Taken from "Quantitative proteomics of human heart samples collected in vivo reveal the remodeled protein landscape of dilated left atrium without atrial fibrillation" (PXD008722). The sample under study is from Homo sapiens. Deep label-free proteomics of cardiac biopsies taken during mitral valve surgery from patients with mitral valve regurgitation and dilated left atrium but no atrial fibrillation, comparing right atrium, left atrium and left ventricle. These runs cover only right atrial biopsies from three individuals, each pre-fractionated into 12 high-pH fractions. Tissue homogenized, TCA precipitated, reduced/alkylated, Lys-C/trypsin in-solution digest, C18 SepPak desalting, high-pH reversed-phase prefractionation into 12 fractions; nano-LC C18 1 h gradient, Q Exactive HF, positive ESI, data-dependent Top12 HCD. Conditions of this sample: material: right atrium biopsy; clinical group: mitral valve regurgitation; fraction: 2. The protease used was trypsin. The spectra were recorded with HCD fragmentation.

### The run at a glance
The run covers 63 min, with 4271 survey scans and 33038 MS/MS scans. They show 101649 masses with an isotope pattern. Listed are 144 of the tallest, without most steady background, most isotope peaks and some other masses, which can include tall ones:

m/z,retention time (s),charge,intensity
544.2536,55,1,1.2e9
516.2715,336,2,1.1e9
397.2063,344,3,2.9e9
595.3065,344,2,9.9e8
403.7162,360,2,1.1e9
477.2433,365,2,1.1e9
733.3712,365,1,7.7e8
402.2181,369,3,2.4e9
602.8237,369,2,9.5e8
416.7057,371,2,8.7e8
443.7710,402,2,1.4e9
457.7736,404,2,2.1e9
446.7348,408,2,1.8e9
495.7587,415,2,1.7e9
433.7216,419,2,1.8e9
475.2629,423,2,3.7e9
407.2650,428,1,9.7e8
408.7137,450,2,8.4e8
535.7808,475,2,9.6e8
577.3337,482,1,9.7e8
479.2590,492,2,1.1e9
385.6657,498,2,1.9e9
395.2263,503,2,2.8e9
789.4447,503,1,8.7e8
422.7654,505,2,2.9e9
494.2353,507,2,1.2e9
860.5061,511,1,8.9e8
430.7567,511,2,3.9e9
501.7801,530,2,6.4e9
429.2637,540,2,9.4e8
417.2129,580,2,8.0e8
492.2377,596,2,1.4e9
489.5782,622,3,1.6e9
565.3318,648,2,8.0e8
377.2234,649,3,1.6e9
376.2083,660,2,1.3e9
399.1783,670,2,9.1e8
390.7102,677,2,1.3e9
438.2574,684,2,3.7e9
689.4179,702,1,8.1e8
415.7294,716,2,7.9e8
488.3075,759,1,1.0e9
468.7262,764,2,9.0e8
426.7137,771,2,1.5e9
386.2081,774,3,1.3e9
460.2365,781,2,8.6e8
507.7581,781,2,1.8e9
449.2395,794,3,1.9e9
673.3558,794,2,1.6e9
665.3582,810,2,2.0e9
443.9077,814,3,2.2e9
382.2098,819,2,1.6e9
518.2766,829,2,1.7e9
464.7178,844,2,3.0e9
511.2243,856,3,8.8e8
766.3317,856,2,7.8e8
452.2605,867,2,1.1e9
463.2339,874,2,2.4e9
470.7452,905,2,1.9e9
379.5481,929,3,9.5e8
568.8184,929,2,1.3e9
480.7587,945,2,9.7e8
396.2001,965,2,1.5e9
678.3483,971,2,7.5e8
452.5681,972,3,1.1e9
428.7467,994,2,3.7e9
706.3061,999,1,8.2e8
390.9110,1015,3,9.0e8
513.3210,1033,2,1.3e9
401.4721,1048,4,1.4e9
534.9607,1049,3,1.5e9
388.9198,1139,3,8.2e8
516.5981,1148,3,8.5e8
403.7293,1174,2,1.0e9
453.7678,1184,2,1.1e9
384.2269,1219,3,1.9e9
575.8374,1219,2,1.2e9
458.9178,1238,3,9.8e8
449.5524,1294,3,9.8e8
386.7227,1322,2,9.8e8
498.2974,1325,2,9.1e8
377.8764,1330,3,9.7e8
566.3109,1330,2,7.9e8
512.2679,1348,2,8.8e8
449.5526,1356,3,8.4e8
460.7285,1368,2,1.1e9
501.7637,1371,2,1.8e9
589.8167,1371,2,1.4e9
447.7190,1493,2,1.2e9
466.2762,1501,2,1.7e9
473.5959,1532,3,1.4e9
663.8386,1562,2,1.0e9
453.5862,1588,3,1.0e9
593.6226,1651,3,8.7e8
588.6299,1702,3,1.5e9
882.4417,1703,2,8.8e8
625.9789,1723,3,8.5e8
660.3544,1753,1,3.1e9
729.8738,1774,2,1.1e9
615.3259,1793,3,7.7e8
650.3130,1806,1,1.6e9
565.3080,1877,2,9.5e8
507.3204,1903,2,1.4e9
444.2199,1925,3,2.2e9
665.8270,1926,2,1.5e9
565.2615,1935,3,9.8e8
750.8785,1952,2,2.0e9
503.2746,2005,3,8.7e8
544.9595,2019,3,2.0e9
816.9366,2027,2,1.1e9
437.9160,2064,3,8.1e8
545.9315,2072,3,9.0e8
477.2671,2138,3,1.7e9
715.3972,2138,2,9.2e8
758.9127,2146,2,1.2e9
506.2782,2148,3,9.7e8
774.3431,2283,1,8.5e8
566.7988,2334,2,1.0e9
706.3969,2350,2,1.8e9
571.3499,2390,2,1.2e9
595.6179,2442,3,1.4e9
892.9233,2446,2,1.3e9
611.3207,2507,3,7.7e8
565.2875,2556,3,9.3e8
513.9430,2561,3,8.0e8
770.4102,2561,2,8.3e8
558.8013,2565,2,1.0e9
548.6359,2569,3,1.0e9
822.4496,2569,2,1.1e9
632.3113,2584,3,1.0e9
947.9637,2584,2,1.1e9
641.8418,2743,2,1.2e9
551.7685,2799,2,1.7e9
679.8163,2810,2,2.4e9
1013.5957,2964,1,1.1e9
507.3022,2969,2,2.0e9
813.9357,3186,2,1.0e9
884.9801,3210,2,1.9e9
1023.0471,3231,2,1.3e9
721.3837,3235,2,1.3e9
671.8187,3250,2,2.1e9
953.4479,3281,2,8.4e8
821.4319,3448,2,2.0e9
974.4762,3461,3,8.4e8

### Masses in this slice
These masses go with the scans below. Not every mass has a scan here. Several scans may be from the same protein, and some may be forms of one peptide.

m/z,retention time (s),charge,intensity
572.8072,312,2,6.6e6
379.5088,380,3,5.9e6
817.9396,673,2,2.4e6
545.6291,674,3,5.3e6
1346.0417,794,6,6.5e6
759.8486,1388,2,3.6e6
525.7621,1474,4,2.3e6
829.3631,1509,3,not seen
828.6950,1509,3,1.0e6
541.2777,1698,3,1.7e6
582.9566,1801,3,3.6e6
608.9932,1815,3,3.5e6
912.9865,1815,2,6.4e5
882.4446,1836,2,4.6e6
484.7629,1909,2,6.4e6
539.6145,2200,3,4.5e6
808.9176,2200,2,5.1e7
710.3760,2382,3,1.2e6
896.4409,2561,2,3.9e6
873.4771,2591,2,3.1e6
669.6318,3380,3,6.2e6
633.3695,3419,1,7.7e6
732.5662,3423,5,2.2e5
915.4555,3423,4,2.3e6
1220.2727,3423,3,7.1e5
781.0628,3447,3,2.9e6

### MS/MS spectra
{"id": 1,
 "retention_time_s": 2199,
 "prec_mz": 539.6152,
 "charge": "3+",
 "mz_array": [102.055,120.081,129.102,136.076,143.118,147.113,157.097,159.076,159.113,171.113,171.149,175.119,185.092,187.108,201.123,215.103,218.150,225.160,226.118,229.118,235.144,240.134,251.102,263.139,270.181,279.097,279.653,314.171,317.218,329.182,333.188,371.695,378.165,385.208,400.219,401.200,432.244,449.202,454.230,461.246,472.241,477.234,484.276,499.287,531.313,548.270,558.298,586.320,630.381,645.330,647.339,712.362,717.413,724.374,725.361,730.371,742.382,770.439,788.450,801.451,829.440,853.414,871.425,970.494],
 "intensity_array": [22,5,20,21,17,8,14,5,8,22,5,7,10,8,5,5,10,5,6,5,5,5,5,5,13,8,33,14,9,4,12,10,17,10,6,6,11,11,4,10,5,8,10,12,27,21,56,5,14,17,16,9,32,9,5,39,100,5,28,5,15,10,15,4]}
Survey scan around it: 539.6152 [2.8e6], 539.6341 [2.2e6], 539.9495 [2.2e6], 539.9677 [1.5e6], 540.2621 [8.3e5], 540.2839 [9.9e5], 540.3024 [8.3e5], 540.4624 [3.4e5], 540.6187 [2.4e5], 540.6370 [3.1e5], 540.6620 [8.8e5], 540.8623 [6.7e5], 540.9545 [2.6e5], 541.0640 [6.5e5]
Best match: VAVVDYVEPSPQGTR
Assignment confidence: confident, 99%
Protein: Thioredoxin reductase 2, mitochondrial (TXNRD2, Q9NNW7)
Peak assignments:
175.119 y1 +R
333.188 y3 +GT
461.246 y4 +Q
558.298 y5 +P
279.653 y5++
645.330 y6 +S
742.382 y7 +P
371.695 y7++
871.425 y8 +E
970.494 y9 +V
171.113 b2 +VA
270.181 b3 +V
484.276 b5 +VD
647.339 b6 +Y
724.374 y7-H2O
725.361 y7-NH3
853.414 y8-H2O
477.234 y9-NH3++
143.118 a2
157.097 internal PS-CO
159.076 internal GT
185.092 internal PS
187.108 internal VD-CO
201.123 internal VE-CO
215.103 internal VD
226.118 internal PQ
229.118 internal VE
235.144 internal YV-CO
251.102 internal DY-CO
263.139 internal YV
279.097 internal DY
314.171 internal VVD
378.165 internal VDY
385.208 internal AVVD
102.055 immonium E
136.076 immonium Y

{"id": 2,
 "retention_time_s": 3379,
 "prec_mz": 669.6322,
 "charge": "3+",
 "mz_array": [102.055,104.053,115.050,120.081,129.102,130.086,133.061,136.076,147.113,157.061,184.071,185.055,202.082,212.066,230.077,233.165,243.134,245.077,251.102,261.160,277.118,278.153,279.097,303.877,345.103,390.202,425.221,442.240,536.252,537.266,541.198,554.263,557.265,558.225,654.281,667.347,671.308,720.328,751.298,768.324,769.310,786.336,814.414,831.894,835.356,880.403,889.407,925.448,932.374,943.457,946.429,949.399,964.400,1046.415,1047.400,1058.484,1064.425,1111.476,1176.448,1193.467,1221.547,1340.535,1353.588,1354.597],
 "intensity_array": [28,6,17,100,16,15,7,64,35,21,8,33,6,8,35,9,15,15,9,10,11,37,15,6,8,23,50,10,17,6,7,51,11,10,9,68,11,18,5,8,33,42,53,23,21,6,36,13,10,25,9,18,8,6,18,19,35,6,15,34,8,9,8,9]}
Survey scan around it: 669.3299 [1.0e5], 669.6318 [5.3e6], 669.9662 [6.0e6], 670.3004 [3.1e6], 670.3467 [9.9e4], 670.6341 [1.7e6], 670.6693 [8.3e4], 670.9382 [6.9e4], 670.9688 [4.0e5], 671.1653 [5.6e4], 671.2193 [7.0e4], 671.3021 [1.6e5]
Best match: NN[Deamidated]DGRIDYDEFLEFMK
Assignment confidence: likely, 70%
Runners-up: N[Deamidated]NDGRIDYDEFLEFMK, unlikely, 30%
The peaks do not settle the modification site.
Protein: Troponin C, slow skeletal and cardiac muscles (TNNC1, P63316)
Peak assignments under the best match:
147.113 y1 +K
278.153 y2 +M
425.221 y3 +F
554.263 y4 +E
667.347 y5 +L
814.414 y6 +F
943.457 y7 +E
1058.484 y8 +D
1221.547 y9 +Y
831.894 y13++
889.407 y14++ +D
230.077 b2 +NN[Deamidated]
345.103 b3 +D
558.225 b5 +GR
671.308 b6 +I
786.336 b7 +D
949.399 b8 +Y
1064.425 b9 +D
1193.467 b10 +E
1340.535 b11 +F
129.102 y1-H2O
130.086 y1-NH3
536.252 y4-H2O
925.448 y7-H2O
880.403 y14-H2O++
212.066 b2-H2O
541.198 b5-NH3
654.281 b6-NH3
768.324 b7-H2O
769.310 b7-NH3
932.374 b8-NH3
1046.415 b9-H2O
1047.400 b9-NH3
1176.448 b10-NH3
202.082 a2
233.165 internal FL-CO
243.134 internal LE
245.077 internal DE
251.102 internal DY-CO
261.160 internal FL
277.118 internal EF
279.097 internal DY
390.202 internal EFL
442.240 internal DGRI
537.266 internal FLEF
102.055 immonium E
104.053 immonium M
120.081 immonium F
136.076 immonium Y

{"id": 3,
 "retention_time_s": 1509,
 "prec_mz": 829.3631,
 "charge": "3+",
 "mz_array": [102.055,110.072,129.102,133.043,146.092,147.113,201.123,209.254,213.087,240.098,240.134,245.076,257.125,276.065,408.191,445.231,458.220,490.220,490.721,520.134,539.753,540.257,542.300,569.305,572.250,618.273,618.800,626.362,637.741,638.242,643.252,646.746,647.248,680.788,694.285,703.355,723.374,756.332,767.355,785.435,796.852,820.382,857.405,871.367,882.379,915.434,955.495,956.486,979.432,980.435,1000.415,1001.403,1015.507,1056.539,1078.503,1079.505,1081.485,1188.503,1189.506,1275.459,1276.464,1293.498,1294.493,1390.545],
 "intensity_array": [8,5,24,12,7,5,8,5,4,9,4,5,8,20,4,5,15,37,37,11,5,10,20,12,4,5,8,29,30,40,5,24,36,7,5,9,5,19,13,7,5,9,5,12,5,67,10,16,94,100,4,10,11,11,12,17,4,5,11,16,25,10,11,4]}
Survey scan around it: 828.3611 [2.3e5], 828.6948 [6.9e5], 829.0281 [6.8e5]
Best match: QQC[Carbamidomethyl]KDIDEC[Carbamidomethyl]DIVPDAC[Carbamidomethyl]KGGM[Oxidation]K as its M+3 isotope
Assignment confidence: probable, 90%
Protein: EGF-containing fibulin-like extracellular matrix protein 1 (EFEMP1, Q12805)
Peak assignments:
147.113 y1 +K
408.191 y4 +GGM[Oxidation]
767.355 y7 +AC[Carbamidomethyl]K
882.379 y8 +D
979.432 y9 +P
490.220 y9++
1078.503 y10 +V
539.753 y10++
257.125 b2 +QQ
646.746 b10++
129.102 y1-H2O
703.355 y7-CH4SO
915.434 y9-CH4SO
458.220 y9-CH4SO++
240.098 b2-NH3
643.252 b5-NH3
756.332 b6-NH3
871.367 b7-NH3
1275.459 b10-NH3
637.741 b10-H2O++
694.285 b11-H2O++
520.134 internal DEC[Carbamidomethyl]D
572.250 internal PDAC[Carbamidomethyl]K
102.055 immonium E
133.043 immonium C(cam)
490.721 y9++ isotope
540.257 y10++ isotope
638.242 b10-H2O++ isotope
647.248 b10++ isotope
980.435 y9 isotope
1079.505 y10 isotope
1276.464 b10-NH3 isotope

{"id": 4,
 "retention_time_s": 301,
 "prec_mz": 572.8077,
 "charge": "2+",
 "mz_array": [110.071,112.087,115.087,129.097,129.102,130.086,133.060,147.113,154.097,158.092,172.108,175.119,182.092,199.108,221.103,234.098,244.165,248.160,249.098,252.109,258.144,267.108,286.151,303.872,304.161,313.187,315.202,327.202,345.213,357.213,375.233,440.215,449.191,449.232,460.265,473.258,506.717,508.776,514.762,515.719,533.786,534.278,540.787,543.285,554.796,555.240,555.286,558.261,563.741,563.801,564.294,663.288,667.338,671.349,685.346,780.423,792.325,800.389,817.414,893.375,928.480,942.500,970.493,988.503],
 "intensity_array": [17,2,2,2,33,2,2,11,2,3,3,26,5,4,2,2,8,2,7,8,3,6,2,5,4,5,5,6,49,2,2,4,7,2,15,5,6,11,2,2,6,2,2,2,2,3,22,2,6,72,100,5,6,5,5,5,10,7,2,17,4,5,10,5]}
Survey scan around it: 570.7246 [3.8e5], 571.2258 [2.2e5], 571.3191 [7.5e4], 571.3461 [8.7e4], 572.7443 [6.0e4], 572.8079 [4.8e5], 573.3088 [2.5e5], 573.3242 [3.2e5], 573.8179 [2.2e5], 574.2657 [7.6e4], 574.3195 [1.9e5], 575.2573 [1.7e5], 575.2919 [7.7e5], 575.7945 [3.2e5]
Best match: QAKELDRER
Assignment confidence: confident, 99%
Protein: MICOS complex subunit MIC19 (CHCHD3, Q9NX63)
Peak assignments:
175.119 y1 +R
304.161 y2 +E
460.265 y3 +R
817.414 y6 +ELD
473.258 y7++ +K
508.776 y8++ +A
685.346 b6
970.493 b8 +RE
158.092 y1-NH3
286.151 y2-H2O
558.261 y4-NH3
671.349 y5-NH3
800.389 y6-NH3
928.480 y7-NH3
182.092 b2-H2O
440.215 b4-NH3
667.338 b6-H2O
172.108 a2
942.500 a8
563.801 p-H2O++
564.294 p-NH3++
258.144 internal KE
112.087 immonium R-NH3

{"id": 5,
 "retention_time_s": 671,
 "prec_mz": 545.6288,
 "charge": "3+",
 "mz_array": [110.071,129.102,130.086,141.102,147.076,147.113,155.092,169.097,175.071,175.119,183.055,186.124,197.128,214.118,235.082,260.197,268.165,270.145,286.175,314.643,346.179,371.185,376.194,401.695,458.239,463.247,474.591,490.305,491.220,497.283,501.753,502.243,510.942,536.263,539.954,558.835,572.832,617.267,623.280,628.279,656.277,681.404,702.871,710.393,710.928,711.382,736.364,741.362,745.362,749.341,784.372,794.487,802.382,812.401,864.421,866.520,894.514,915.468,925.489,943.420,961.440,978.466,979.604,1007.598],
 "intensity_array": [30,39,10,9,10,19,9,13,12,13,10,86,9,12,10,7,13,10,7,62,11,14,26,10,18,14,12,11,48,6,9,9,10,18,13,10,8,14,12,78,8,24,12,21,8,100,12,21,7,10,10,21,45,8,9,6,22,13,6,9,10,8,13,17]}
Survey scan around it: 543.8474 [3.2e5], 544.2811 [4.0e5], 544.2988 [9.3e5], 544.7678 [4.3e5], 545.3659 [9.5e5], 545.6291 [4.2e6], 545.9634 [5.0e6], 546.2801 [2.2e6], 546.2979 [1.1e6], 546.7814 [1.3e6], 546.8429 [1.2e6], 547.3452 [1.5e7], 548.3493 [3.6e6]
Best match: NVPRKDLAIHDNSR
Assignment confidence: confident, 99%
Protein: Protein unc-45 homolog B (UNC45B, Q8IWX7)
Peak assignments:
175.119 y1 +R
376.194 y3 +NS
491.220 y4 +D
628.279 y5 +H
314.643 y5++
741.362 y6 +I
371.185 y6++
812.401 y7 +A
925.489 y8 +L
463.247 y8++
711.382 y12++
474.591 y12+++
214.118 b2 +NV
710.393 b6
894.514 b8 +LA
1007.598 b9 +I
572.832 b10++ +H
702.871 y12-NH3++
186.124 a2
866.520 a8
979.604 a9
539.954 p-NH3+++
197.128 internal VP
497.283 internal PRKD
681.404 internal PRKDLA
110.071 immonium H

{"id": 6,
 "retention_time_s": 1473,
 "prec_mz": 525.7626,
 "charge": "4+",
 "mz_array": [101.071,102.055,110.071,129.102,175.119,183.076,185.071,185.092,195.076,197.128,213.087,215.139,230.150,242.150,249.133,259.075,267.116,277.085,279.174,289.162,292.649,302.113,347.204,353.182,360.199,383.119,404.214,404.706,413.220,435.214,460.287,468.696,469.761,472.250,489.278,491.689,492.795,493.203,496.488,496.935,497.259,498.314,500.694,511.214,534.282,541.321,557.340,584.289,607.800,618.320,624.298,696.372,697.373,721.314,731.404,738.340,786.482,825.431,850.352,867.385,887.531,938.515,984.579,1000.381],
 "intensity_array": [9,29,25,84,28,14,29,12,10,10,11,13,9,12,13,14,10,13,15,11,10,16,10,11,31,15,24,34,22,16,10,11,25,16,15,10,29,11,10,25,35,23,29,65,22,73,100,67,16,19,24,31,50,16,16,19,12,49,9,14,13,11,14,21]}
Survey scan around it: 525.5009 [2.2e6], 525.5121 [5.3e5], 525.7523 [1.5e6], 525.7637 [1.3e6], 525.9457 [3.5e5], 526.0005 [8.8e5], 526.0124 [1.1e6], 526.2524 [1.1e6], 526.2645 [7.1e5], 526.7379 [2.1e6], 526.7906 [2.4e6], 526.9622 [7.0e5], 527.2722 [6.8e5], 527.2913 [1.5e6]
Best match: KMEGDLN[Deamidated]EIEIQLSHANR as its M+2 isotope
Assignment confidence: probable, 90%
Protein: Myosin-3 (MYH3, P11055)
Peak assignments:
175.119 y1 +R
289.162 y2 +N
360.199 y3 +A
497.259 y4 +H
249.133 y4++
584.289 y5 +S
292.649 y5++
697.373 y6 +L
825.431 y7 +Q
413.220 y7++
938.515 y8 +I
469.761 y8++
534.282 y9++ +E
404.214 y7-H2O++
404.706 y7-NH3++
101.071 immonium Q
102.055 immonium E
110.071 immonium H

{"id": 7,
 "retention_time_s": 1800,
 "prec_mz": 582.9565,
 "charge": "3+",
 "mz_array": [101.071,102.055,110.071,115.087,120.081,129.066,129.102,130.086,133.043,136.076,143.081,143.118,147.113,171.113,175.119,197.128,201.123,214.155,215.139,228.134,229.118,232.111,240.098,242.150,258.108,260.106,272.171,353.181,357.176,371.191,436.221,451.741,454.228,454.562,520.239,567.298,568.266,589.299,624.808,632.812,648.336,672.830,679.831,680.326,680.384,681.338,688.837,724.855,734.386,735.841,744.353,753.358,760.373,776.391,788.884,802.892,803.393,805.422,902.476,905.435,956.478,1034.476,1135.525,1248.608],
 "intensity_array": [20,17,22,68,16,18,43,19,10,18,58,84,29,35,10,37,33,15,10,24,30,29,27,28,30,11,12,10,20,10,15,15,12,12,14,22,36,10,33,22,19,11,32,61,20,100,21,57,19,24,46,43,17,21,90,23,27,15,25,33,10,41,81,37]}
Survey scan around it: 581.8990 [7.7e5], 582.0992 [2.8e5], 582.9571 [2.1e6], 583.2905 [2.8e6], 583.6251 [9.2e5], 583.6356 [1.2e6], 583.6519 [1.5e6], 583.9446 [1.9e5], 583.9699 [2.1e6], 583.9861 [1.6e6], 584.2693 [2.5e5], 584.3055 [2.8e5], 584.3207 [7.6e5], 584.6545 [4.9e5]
Best match: AAVEQLTEEQKN[Ammonia-loss]EFK
Assignment confidence: likely, 70%
Runners-up: something unlisted, unlikely, 30%
Protein: Troponin C, slow skeletal and cardiac muscles (TNNC1, P63316), if the peptide is right
Peak assignments:
147.113 y1 +K
520.239 y4 +N[Ammonia-loss]EF
648.336 y5 +K
776.391 y6 +Q
905.435 y7 +E
1034.476 y8 +E
1135.525 y9 +T
568.266 y9++
1248.608 y10 +L
624.808 y10++
688.837 y11++ +Q
753.358 y12++ +E
802.892 y13++ +V
143.081 b2 +AA
242.150 b3 +V
371.191 b4 +E
129.102 y1-H2O
130.086 y1-NH3
679.831 y11-H2O++
680.326 y11-NH3++
744.353 y12-H2O++
353.181 b4-H2O
115.087 a2
214.155 a3
143.118 internal AV-CO
171.113 internal AV
197.128 internal LT-H2O
201.123 internal VE-CO
215.139 internal LT
229.118 internal VE
240.098 internal EQ-H2O
258.108 internal EQ
357.176 internal VEQ
101.071 immonium Q
102.055 immonium E
120.081 immonium F
803.393 y13++ isotope

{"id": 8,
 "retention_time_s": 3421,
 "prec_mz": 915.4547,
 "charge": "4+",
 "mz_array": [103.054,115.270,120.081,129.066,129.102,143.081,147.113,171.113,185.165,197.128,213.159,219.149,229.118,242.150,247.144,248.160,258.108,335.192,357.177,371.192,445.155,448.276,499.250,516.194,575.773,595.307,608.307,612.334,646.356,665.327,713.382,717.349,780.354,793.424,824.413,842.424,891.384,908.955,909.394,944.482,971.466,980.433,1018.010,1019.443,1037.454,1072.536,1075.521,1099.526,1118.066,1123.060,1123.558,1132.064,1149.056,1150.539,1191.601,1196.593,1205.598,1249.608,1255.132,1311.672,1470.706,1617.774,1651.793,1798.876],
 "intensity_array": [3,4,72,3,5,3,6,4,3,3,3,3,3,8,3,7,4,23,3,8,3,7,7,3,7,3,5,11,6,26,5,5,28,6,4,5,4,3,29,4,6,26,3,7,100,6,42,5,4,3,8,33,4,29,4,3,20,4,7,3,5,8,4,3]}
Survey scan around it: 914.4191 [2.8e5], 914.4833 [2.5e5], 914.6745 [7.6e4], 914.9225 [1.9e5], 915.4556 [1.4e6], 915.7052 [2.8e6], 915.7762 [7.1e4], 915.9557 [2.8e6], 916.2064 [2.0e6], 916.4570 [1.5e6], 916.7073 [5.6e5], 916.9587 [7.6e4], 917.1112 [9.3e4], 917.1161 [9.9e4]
Best match: AAVEQLTEEQKNEFKAAFDIFVLGAEDGC[Carbamidomethyl]ISTK
Assignment confidence: confident, 99%
Protein: Troponin C, slow skeletal and cardiac muscles (TNNC1, P63316)
Peak assignments:
147.113 y1 +K
248.160 y2 +T
335.192 y3 +S
448.276 y4 +I
608.307 y5 +C[Carbamidomethyl]
665.327 y6 +G
780.354 y7 +D
909.394 y8 +E
980.433 y9 +A
1037.454 y10 +G
1150.539 y11 +L
575.773 y11++
1249.608 y12 +V
1196.593 y32+++
143.081 b2 +AA
242.150 b3 +V
371.192 b4 +E
499.250 b5 +Q
612.334 b6 +L
713.382 b7 +T
842.424 b8 +E
971.466 b9 +E
1099.526 b10 +Q
1470.706 b13 +KNE
1617.774 b14 +F
908.955 b16++ +KA
944.482 b17++ +A
1018.010 b18++ +F
1075.521 b19++ +D
717.349 b19+++
1132.064 b20++ +I
1205.598 b21++ +F
1255.132 b22++ +V
1311.672 b23++ +L
129.102 y1-H2O
891.384 y8-H2O
1019.443 y10-H2O
595.307 b6-NH3
824.413 b8-H2O
1123.060 b20-H2O++
1123.558 b20-NH3++
129.066 internal GA
171.113 internal AV
185.165 internal VL-CO
213.159 internal VL
219.149 internal FV-CO
229.118 internal VE
247.144 internal FV
258.108 internal EQ
357.177 internal VEQ
120.081 immonium F

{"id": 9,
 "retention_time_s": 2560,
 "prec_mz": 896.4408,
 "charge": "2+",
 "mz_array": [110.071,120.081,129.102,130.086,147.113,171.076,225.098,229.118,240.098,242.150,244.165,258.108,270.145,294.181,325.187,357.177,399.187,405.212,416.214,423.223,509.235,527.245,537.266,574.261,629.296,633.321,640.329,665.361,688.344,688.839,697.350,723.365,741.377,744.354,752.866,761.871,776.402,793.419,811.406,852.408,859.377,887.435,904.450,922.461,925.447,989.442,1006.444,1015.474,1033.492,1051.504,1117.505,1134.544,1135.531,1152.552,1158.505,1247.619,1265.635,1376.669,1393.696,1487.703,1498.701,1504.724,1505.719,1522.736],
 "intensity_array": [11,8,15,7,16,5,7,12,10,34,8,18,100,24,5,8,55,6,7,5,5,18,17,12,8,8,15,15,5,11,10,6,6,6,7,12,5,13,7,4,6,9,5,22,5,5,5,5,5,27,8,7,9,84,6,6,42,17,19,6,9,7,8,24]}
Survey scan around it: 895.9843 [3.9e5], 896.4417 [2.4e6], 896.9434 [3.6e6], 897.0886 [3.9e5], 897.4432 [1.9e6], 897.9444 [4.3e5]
Best match: [Formyl]-AAVEQLTEEQKNEFK
Assignment confidence: probable, 90%
Protein: Troponin C, slow skeletal and cardiac muscles (TNNC1, P63316)
Peak assignments:
147.113 y1 +K
294.181 y2 +F
423.223 y3 +E
537.266 y4 +N
665.361 y5 +K
793.419 y6 +Q
922.461 y7 +E
1051.504 y8 +E
1152.552 y9 +T
1265.635 y10 +L
633.321 y10++
1393.696 y11 +Q
697.350 y11++
1522.736 y12 +E
761.871 y12++
811.406 y13++ +V
171.076 b2 +[Formyl]-AA
270.145 b3 +V
399.187 b4 +E
527.245 b5 +Q
640.329 b6 +L
741.377 b7 +T
1498.701 b13
129.102 y1-H2O
130.086 y1-NH3
405.212 y3-H2O
904.450 y7-H2O
1033.492 y8-H2O
1134.544 y9-H2O
1135.531 y9-NH3
1247.619 y10-H2O
1376.669 y11-NH3
688.344 y11-H2O++
688.839 y11-NH3++
1504.724 y12-H2O
1505.719 y12-NH3
752.866 y12-H2O++
509.235 b5-H2O
723.365 b7-H2O
852.408 b8-H2O
242.150 a3
887.435 p-H2O++
229.118 internal VE
240.098 internal EQ-H2O
258.108 internal EQ
357.177 internal VEQ
120.081 immonium F

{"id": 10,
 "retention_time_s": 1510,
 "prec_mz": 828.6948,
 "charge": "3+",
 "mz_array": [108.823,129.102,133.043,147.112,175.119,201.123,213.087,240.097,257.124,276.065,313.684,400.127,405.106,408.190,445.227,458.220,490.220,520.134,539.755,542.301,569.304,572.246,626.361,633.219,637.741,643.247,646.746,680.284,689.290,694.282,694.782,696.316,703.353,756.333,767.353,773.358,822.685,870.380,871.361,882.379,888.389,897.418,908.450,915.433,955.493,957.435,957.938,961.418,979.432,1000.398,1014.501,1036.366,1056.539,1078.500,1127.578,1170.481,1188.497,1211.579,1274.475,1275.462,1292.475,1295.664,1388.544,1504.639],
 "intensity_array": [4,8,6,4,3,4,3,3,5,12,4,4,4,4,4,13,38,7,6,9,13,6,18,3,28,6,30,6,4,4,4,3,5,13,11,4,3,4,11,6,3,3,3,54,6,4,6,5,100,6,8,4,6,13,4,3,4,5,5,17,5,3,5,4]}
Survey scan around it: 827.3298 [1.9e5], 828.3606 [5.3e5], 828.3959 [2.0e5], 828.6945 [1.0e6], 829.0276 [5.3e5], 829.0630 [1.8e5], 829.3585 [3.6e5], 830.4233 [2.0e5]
Best match: QQC[Carbamidomethyl]KDIDEC[Carbamidomethyl]DIVPDAC[Carbamidomethyl]KGGM[Oxidation]K as its M+1 isotope
Assignment confidence: confident, 99%
Protein: EGF-containing fibulin-like extracellular matrix protein 1 (EFEMP1, Q12805)
Peak assignments:
147.112 y1 +K
408.190 y4 +GGM[Oxidation]
696.316 y6 +C[Carbamidomethyl]K
767.353 y7 +A
882.379 y8 +D
979.432 y9 +P
490.220 y9++
1078.500 y10 +V
539.755 y10++
257.124 b2 +QQ
773.358 b6
888.389 b7 +D
1292.475 b10 +EC[Carbamidomethyl]D
646.746 b10++
1504.639 b12 +IV
129.102 y1-H2O
703.353 y7-CH4SO
915.433 y9-CH4SO
961.418 y9-H2O
458.220 y9-CH4SO++
1014.501 y10-CH4SO
1127.578 y11-CH4SO
240.097 b2-NH3
400.127 b3-NH3
643.247 b5-NH3
756.333 b6-NH3
870.380 b7-H2O
871.361 b7-NH3
1000.398 b8-NH3
1274.475 b10-H2O
1275.462 b10-NH3
637.741 b10-H2O++
1388.544 b11-NH3
694.282 b11-H2O++
694.782 b11-NH3++
822.685 p-NH3+++
213.087 internal PD
276.065 internal C[Carbamidomethyl]D
405.106 internal DEC[Carbamidomethyl]
520.134 internal DEC[Carbamidomethyl]D
572.246 internal PDAC[Carbamidomethyl]K
133.043 immonium C(cam)

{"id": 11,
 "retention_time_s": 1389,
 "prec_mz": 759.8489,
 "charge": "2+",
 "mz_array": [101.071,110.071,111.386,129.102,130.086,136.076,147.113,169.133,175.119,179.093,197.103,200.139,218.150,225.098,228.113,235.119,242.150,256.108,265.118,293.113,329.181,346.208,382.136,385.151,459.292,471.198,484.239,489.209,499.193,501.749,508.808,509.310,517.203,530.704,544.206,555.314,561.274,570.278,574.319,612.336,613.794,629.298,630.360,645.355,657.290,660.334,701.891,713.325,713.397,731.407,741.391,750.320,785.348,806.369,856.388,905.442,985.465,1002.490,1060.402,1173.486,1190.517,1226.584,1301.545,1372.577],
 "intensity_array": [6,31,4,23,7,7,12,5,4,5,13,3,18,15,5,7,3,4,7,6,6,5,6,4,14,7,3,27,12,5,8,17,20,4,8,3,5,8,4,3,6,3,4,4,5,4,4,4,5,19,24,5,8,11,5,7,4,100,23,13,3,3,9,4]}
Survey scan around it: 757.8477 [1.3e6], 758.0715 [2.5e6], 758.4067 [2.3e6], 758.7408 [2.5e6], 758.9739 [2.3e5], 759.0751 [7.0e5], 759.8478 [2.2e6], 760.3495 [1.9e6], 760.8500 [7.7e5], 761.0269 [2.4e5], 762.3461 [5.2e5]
Best match: no confident match

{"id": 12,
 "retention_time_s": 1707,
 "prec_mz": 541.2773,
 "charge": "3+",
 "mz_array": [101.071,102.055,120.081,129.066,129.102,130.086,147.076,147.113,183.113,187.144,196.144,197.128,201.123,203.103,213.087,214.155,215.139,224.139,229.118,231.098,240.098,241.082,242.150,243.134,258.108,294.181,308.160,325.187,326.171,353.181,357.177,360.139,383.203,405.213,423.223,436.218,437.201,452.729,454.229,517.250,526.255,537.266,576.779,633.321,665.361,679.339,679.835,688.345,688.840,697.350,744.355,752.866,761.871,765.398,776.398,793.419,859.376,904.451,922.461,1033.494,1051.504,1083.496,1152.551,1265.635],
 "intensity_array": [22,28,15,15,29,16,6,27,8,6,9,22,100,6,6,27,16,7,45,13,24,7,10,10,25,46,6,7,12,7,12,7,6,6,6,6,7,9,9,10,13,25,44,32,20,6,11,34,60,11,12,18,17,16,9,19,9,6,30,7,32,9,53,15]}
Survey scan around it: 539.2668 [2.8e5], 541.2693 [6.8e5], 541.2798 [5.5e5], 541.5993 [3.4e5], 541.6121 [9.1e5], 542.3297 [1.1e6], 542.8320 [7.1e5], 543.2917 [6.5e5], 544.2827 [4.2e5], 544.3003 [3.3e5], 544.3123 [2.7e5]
Relative to scan 9, the neutral mass is about 170.06 Da lighter. The peaks in common include scan 9's y6, y7, y8, y9, y10, y10++, y11++ and y12++.
Best match: VEQLTEEQKNEFK
Assignment confidence: probable, 90%
Protein: Troponin C, slow skeletal and cardiac muscles (TNNC1, P63316)
Peak assignments:
147.113 y1 +K
294.181 y2 +F
423.223 y3 +E
537.266 y4 +N
665.361 y5 +K
793.419 y6 +Q
922.461 y7 +E
1051.504 y8 +E
526.255 y8++
1152.551 y9 +T
576.779 y9++
1265.635 y10 +L
633.321 y10++
697.350 y11++ +Q
761.871 y12++ +E
229.118 b2 +VE
357.177 b3 +Q
129.102 y1-H2O
130.086 y1-NH3
405.213 y3-H2O
776.398 y6-NH3
904.451 y7-H2O
452.729 y7-H2O++
1033.494 y8-H2O
517.250 y8-H2O++
688.345 y11-H2O++
688.840 y11-NH3++
752.866 y12-H2O++
201.123 a2
187.144 internal LT-CO
197.128 internal LT-H2O
203.103 internal TE-CO
213.087 internal TE-H2O
214.155 internal QL-CO
215.139 internal LT
231.098 internal TE
240.098 internal EQ-H2O
242.150 internal QL
258.108 internal EQ
360.139 internal TEE
101.071 immonium Q
102.055 immonium E
120.081 immonium F

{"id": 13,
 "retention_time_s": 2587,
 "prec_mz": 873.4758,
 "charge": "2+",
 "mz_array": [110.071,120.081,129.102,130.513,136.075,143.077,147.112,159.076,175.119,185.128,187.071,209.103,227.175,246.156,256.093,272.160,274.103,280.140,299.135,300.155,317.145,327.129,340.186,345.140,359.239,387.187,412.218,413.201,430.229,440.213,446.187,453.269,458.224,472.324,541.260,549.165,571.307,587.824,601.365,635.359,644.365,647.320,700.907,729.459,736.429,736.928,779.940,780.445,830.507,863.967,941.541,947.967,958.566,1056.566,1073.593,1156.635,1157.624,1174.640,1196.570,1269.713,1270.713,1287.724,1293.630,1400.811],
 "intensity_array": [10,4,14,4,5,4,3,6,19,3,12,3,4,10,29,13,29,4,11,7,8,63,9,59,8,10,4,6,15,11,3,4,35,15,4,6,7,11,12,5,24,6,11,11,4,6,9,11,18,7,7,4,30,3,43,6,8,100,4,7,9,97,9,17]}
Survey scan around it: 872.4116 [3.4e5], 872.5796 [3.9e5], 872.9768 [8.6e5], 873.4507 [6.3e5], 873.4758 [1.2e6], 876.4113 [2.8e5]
Best match: ADSAILTDQTKELLAR as its M+1 isotope
Assignment confidence: confident, 99%
Protein: Protein unc-45 homolog B (UNC45B, Q8IWX7)
Peak assignments:
175.119 y1 +R
246.156 y2 +A
359.239 y3 +L
472.324 y4 +L
601.365 y5 +E
729.459 y6 +K
830.507 y7 +T
958.566 y8 +Q
1073.593 y9 +D
1174.640 y10 +T
587.824 y10++
1287.724 y11 +L
644.365 y11++
1400.811 y12 +I
700.907 y12++
736.429 y13++ +A
779.940 y14++ +S
187.071 b2 +AD
274.103 b3 +S
345.140 b4 +A
458.224 b5 +I
571.307 b6 +L
941.541 y8-NH3
1056.566 y9-NH3
1156.635 y10-H2O
1157.624 y10-NH3
1269.713 y11-H2O
635.359 y11-H2O++
256.093 b3-H2O
327.129 b4-H2O
440.213 b5-H2O
159.076 a2
317.145 a4
430.229 a5
863.967 p-H2O++
185.128 internal AI
227.175 internal IL
272.160 internal SAI
387.187 internal DSAI
446.187 internal TDQT
736.928 y13++ isotope
780.445 y14++ isotope
1270.713 y11-H2O isotope

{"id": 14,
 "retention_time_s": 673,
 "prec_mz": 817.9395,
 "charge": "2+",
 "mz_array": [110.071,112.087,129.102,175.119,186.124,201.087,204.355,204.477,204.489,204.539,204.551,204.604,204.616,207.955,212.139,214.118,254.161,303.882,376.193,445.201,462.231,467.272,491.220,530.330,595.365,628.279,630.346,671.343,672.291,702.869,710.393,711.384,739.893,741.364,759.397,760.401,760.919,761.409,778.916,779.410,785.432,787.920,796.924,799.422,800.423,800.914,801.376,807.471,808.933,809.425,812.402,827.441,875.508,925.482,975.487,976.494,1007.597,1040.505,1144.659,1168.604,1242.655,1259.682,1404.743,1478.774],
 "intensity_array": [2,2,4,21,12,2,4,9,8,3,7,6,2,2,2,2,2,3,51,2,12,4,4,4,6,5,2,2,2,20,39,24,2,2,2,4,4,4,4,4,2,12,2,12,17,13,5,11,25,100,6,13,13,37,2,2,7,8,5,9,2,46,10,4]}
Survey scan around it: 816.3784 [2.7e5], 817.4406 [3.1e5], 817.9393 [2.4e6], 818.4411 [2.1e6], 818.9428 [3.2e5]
Same neutral mass as scan 5, in a different charge state and at about the same time. Shared peaks include that scan's y1, y3, y4, y5, y6, y7, y8 and y12++.
Best match: NVPRKDLAIHDNSR
Assignment confidence: confident, 99%
Protein: Protein unc-45 homolog B (UNC45B, Q8IWX7)
Peak assignments:
175.119 y1 +R
376.193 y3 +NS
491.220 y4 +D
628.279 y5 +H
741.364 y6 +I
812.402 y7 +A
925.482 y8 +L
1040.505 y9 +D
1168.604 y10 +K
711.384 y12++ +PR
760.919 y13++ +V
214.118 b2 +NV
467.272 b4 +PR
595.365 b5 +K
710.393 b6 +D
1007.597 b9 +LAI
1144.659 b10 +H
1259.682 b11 +D
630.346 b11++
1404.743 y12-NH3
702.869 y12-NH3++
1242.655 b11-NH3
186.124 a2
808.933 p-H2O++
809.425 p-NH3++
254.161 internal PR
110.071 immonium H
112.087 immonium R-NH3

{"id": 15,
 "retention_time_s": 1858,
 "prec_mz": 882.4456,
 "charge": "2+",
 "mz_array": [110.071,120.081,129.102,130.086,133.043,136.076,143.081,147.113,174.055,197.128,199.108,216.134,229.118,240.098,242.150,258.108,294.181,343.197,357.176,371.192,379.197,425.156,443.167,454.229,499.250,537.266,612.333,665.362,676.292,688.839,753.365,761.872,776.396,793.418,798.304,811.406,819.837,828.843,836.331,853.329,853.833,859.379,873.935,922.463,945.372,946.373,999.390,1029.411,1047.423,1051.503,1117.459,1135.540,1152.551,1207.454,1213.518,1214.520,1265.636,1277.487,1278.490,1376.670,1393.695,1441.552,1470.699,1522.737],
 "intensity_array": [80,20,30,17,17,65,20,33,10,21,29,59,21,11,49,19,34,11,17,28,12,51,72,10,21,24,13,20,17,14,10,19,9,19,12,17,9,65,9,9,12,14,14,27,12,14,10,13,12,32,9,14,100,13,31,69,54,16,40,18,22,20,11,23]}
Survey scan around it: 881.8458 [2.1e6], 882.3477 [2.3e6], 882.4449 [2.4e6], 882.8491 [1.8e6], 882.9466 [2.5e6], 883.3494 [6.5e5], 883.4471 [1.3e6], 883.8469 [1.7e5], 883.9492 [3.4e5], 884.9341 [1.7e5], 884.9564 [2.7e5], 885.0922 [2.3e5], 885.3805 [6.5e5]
Against scan 9, the neutral mass is about 27.99 Da lighter. The peaks in common include that scan's y7, y8, y9, y10, y11, y12, y12++ and y13++. Shifted by that mass: that scan's b2 to 143.081, b3 to 242.150, b4 to 371.192, b5 to 499.250, b6 to 612.333.
Best match: AAVEQLTEEQKNEFK
Assignment confidence: confident, 99%
Protein: Troponin C, slow skeletal and cardiac muscles (TNNC1, P63316)
Peak assignments:
147.113 y1 +K
294.181 y2 +F
537.266 y4 +NE
665.362 y5 +K
793.418 y6 +Q
922.463 y7 +E
1051.503 y8 +E
1152.551 y9 +T
1265.636 y10 +L
1393.695 y11 +Q
1522.737 y12 +E
761.872 y12++
811.406 y13++ +V
143.081 b2 +AA
242.150 b3 +V
371.192 b4 +E
499.250 b5 +Q
612.333 b6 +L
1470.699 b13
129.102 y1-H2O
130.086 y1-NH3
776.396 y6-NH3
1376.670 y11-NH3
688.839 y11-NH3++
753.365 y12-NH3++
343.197 a4
873.935 p-NH3++
229.118 internal VE
240.098 internal EQ-H2O
258.108 internal EQ
357.176 internal VEQ
120.081 immonium F

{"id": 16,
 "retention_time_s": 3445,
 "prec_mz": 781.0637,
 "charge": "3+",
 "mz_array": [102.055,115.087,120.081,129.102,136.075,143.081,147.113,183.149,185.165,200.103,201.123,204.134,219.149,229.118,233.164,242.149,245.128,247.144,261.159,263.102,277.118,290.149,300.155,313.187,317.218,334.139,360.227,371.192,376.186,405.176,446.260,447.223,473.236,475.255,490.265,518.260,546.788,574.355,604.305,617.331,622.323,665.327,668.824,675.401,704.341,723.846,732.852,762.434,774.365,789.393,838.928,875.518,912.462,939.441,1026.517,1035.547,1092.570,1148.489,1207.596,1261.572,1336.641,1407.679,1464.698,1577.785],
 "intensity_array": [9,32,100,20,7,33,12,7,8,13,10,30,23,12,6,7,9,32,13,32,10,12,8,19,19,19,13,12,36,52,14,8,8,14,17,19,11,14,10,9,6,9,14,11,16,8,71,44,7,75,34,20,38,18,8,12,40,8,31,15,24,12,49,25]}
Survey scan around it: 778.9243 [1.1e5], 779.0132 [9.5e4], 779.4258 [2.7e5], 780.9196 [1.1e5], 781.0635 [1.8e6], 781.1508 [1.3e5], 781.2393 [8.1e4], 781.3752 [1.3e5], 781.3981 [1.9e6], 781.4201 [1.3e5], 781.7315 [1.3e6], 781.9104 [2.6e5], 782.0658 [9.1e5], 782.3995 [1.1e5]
Best match: AAFDIFVLGAEDGC[Carbamidomethyl]ISTKELGK
Assignment confidence: confident, 99%
Protein: Troponin C, slow skeletal and cardiac muscles (TNNC1, P63316)
Peak assignments:
147.113 y1 +K
204.134 y2 +G
317.218 y3 +L
446.260 y4 +E
574.355 y5 +K
675.401 y6 +T
762.434 y7 +S
875.518 y8 +I
1035.547 y9 +C[Carbamidomethyl]
1092.570 y10 +G
546.788 y10++
1207.596 y11 +D
604.305 y11++
1336.641 y12 +E
668.824 y12++
1407.679 y13 +A
704.341 y13++
1464.698 y14 +G
732.852 y14++
1577.785 y15 +L
789.393 y15++
838.928 y16++ +V
912.462 y17++ +F
1026.517 y19++ +DI
143.081 b2 +AA
290.149 b3 +F
405.176 b4 +D
518.260 b5 +I
665.327 b6 +F
129.102 y1-H2O
723.846 y14-H2O++
115.087 a2
490.265 a5
201.123 internal IS
219.149 internal FV-CO
229.118 internal DI
233.164 internal IF-CO
242.149 internal LGA
247.144 internal FV
261.159 internal IF
263.102 internal FD
300.155 internal ELG
334.139 internal AFD
360.227 internal IFV
371.192 internal LGAE
376.186 internal FDI
447.223 internal AFDI
475.255 internal DIFV
102.055 immonium E
120.081 immonium F

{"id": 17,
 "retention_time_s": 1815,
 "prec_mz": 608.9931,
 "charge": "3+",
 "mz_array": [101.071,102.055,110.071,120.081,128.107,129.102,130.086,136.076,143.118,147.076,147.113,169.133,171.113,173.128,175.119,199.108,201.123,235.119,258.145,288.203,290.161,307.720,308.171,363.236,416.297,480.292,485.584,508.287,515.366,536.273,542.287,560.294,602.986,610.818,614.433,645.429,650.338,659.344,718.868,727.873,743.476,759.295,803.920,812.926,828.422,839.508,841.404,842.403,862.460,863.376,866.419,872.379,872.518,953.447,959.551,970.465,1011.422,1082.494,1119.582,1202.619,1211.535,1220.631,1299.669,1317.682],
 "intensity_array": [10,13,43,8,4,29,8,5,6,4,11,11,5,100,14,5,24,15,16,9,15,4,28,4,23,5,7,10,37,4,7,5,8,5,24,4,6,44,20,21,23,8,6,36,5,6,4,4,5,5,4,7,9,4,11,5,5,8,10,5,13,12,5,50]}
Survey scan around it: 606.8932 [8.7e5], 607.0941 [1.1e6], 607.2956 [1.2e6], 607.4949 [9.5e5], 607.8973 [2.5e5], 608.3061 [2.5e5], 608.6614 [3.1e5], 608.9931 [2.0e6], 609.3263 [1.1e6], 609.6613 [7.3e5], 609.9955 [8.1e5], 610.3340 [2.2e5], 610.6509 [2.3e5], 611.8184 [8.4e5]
Best match: TVGIHPTC[Carbamidomethyl]SEEVVKLR
Assignment confidence: confident, 99%
Protein: Thioredoxin reductase 2, mitochondrial (TXNRD2, Q9NNW7)
Peak assignments:
175.119 y1 +R
288.203 y2 +L
416.297 y3 +K
515.366 y4 +V
614.433 y5 +V
307.720 y5++
743.476 y6 +E
872.518 y7 +E
959.551 y8 +S
1119.582 y9 +C[Carbamidomethyl]
560.294 y9++
1220.631 y10 +T
610.818 y10++
1317.682 y11 +P
659.344 y11++
727.873 y12++ +H
812.926 y14++ +GI
542.287 y14+++
862.460 y15++ +V
201.123 b2 +TV
258.145 b3 +G
508.287 b5 +IH
866.419 b8 +PTC[Carbamidomethyl]
953.447 b9 +S
1082.494 b10 +E
1211.535 b11 +E
363.236 y6-H2O++
1202.619 y10-H2O
1299.669 y11-H2O
650.338 y11-H2O++
718.868 y12-H2O++
803.920 y14-H2O++
173.128 a2
480.292 a5
602.986 p-H2O+++
143.118 internal GI-CO
171.113 internal GI
199.108 internal PT
235.119 internal HP
308.171 internal GIH
102.055 immonium E
110.071 immonium H

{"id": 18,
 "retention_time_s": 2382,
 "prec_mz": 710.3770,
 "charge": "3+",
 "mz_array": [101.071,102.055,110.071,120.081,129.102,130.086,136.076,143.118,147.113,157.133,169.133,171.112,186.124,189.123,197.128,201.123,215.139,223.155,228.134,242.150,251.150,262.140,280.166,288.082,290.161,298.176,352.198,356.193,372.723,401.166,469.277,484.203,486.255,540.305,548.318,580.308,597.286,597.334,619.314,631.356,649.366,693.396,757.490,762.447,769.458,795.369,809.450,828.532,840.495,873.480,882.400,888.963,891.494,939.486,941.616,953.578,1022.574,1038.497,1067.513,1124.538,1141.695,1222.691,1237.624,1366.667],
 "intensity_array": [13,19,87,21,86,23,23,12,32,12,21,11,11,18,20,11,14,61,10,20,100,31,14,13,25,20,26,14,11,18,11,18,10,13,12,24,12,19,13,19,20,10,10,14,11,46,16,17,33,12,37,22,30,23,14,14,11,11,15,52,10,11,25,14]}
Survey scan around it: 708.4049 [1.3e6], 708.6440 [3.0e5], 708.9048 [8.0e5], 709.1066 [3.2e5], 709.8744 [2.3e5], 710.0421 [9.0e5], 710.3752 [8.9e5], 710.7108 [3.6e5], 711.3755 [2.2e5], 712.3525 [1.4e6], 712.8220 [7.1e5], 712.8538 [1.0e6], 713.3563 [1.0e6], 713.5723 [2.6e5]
Best match: HLTPVTLELGGKSPC[Carbamidomethyl]YIDK as its M+1 isotope
Assignment confidence: confident, 99%
Protein: Aldehyde dehydrogenase family 3 member A2 (ALDH3A2, P51648)
Peak assignments:
147.113 y1 +K
262.140 y2 +D
795.369 y6
882.400 y7 +S
1067.513 y9 +GK
1124.538 y10 +G
1237.624 y11 +L
619.314 y11++
1366.667 y12 +E
888.963 y16++
939.486 y17++ +T
251.150 b2 +HL
352.198 b3 +T
548.318 b5 +PV
649.366 b6 +T
762.447 b7 +L
891.494 b8 +E
129.102 y1-H2O
130.086 y1-NH3
631.356 b6-H2O
372.723 b7-H2O++
873.480 b8-H2O
223.155 a2
143.118 internal LG-CO
169.133 internal PV-CO
171.112 internal LG
186.124 internal GK
197.128 internal PV
201.123 internal VT
215.139 internal LT
228.134 internal LGG
280.166 internal TPV-H2O
298.176 internal TPV
540.305 internal PVTLE
102.055 immonium E
110.071 immonium H
136.076 immonium Y

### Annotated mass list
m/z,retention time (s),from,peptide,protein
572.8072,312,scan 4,QAKELDRER,CHCHD3
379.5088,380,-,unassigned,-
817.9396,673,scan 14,NVPRKDLAIHDNSR,UNC45B
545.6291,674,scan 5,NVPRKDLAIHDNSR,UNC45B
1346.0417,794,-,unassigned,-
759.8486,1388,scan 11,unassigned,-
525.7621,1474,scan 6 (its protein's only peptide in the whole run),KMEGDLN[Deamidated]EIEIQLSHANR as its M+2 isotope,MYH3 (rests on one peptide)
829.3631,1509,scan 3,QQC[Carbamidomethyl]KDIDEC[Carbamidomethyl]DIVPDAC[Carbamidomethyl]KGGM[Oxidation]K as its M+3 isotope,EFEMP1
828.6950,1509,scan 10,QQC[Carbamidomethyl]KDIDEC[Carbamidomethyl]DIVPDAC[Carbamidomethyl]KGGM[Oxidation]K as its M+1 isotope,EFEMP1
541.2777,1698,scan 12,VEQLTEEQKNEFK,TNNC1
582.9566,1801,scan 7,AAVEQLTEEQKN[Ammonia-loss]EFK (uncertain),"TNNC1, if the peptide is right"
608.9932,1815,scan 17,TVGIHPTC[Carbamidomethyl]SEEVVKLR,TXNRD2
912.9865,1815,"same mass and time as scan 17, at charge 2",TVGIHPTC[Carbamidomethyl]SEEVVKLR,TXNRD2
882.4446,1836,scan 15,AAVEQLTEEQKNEFK,TNNC1
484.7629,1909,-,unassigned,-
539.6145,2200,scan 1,VAVVDYVEPSPQGTR,TXNRD2
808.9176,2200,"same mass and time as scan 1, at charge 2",VAVVDYVEPSPQGTR,TXNRD2
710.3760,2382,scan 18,HLTPVTLELGGKSPC[Carbamidomethyl]YIDK as its M+1 isotope,ALDH3A2
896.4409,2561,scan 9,[Formyl]-AAVEQLTEEQKNEFK,TNNC1
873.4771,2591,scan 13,ADSAILTDQTKELLAR as its M+1 isotope,UNC45B
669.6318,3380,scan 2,NN[Deamidated]DGRIDYDEFLEFMK (site uncertain),TNNC1
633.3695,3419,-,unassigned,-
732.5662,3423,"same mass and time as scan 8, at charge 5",AAVEQLTEEQKNEFKAAFDIFVLGAEDGC[Carbamidomethyl]ISTK,TNNC1
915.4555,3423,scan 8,AAVEQLTEEQKNEFKAAFDIFVLGAEDGC[Carbamidomethyl]ISTK,TNNC1
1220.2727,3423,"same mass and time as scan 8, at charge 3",AAVEQLTEEQKNEFKAAFDIFVLGAEDGC[Carbamidomethyl]ISTK,TNNC1
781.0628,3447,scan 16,AAFDIFVLGAEDGC[Carbamidomethyl]ISTKELGK,TNNC1

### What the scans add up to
- Scans 1 and 17: 2 peptides of Thioredoxin reductase 2, mitochondrial (TXNRD2, Q9NNW7). These scans cover residues 65-79 and 493-508 of its 524 residues.
- Scans 2, 8, 9, 12, 15 and 16: 5 peptides of Troponin C, slow skeletal and cardiac muscles (TNNC1, P63316). These scans cover residues 7-43 and 143-158 of its 161 residues. Scan 7 may belong here too.
- Scans 5, 13 and 14: 2 peptides of Protein unc-45 homolog B (UNC45B, Q8IWX7). These scans cover residues 306-319 and 640-655 of its 931 residues.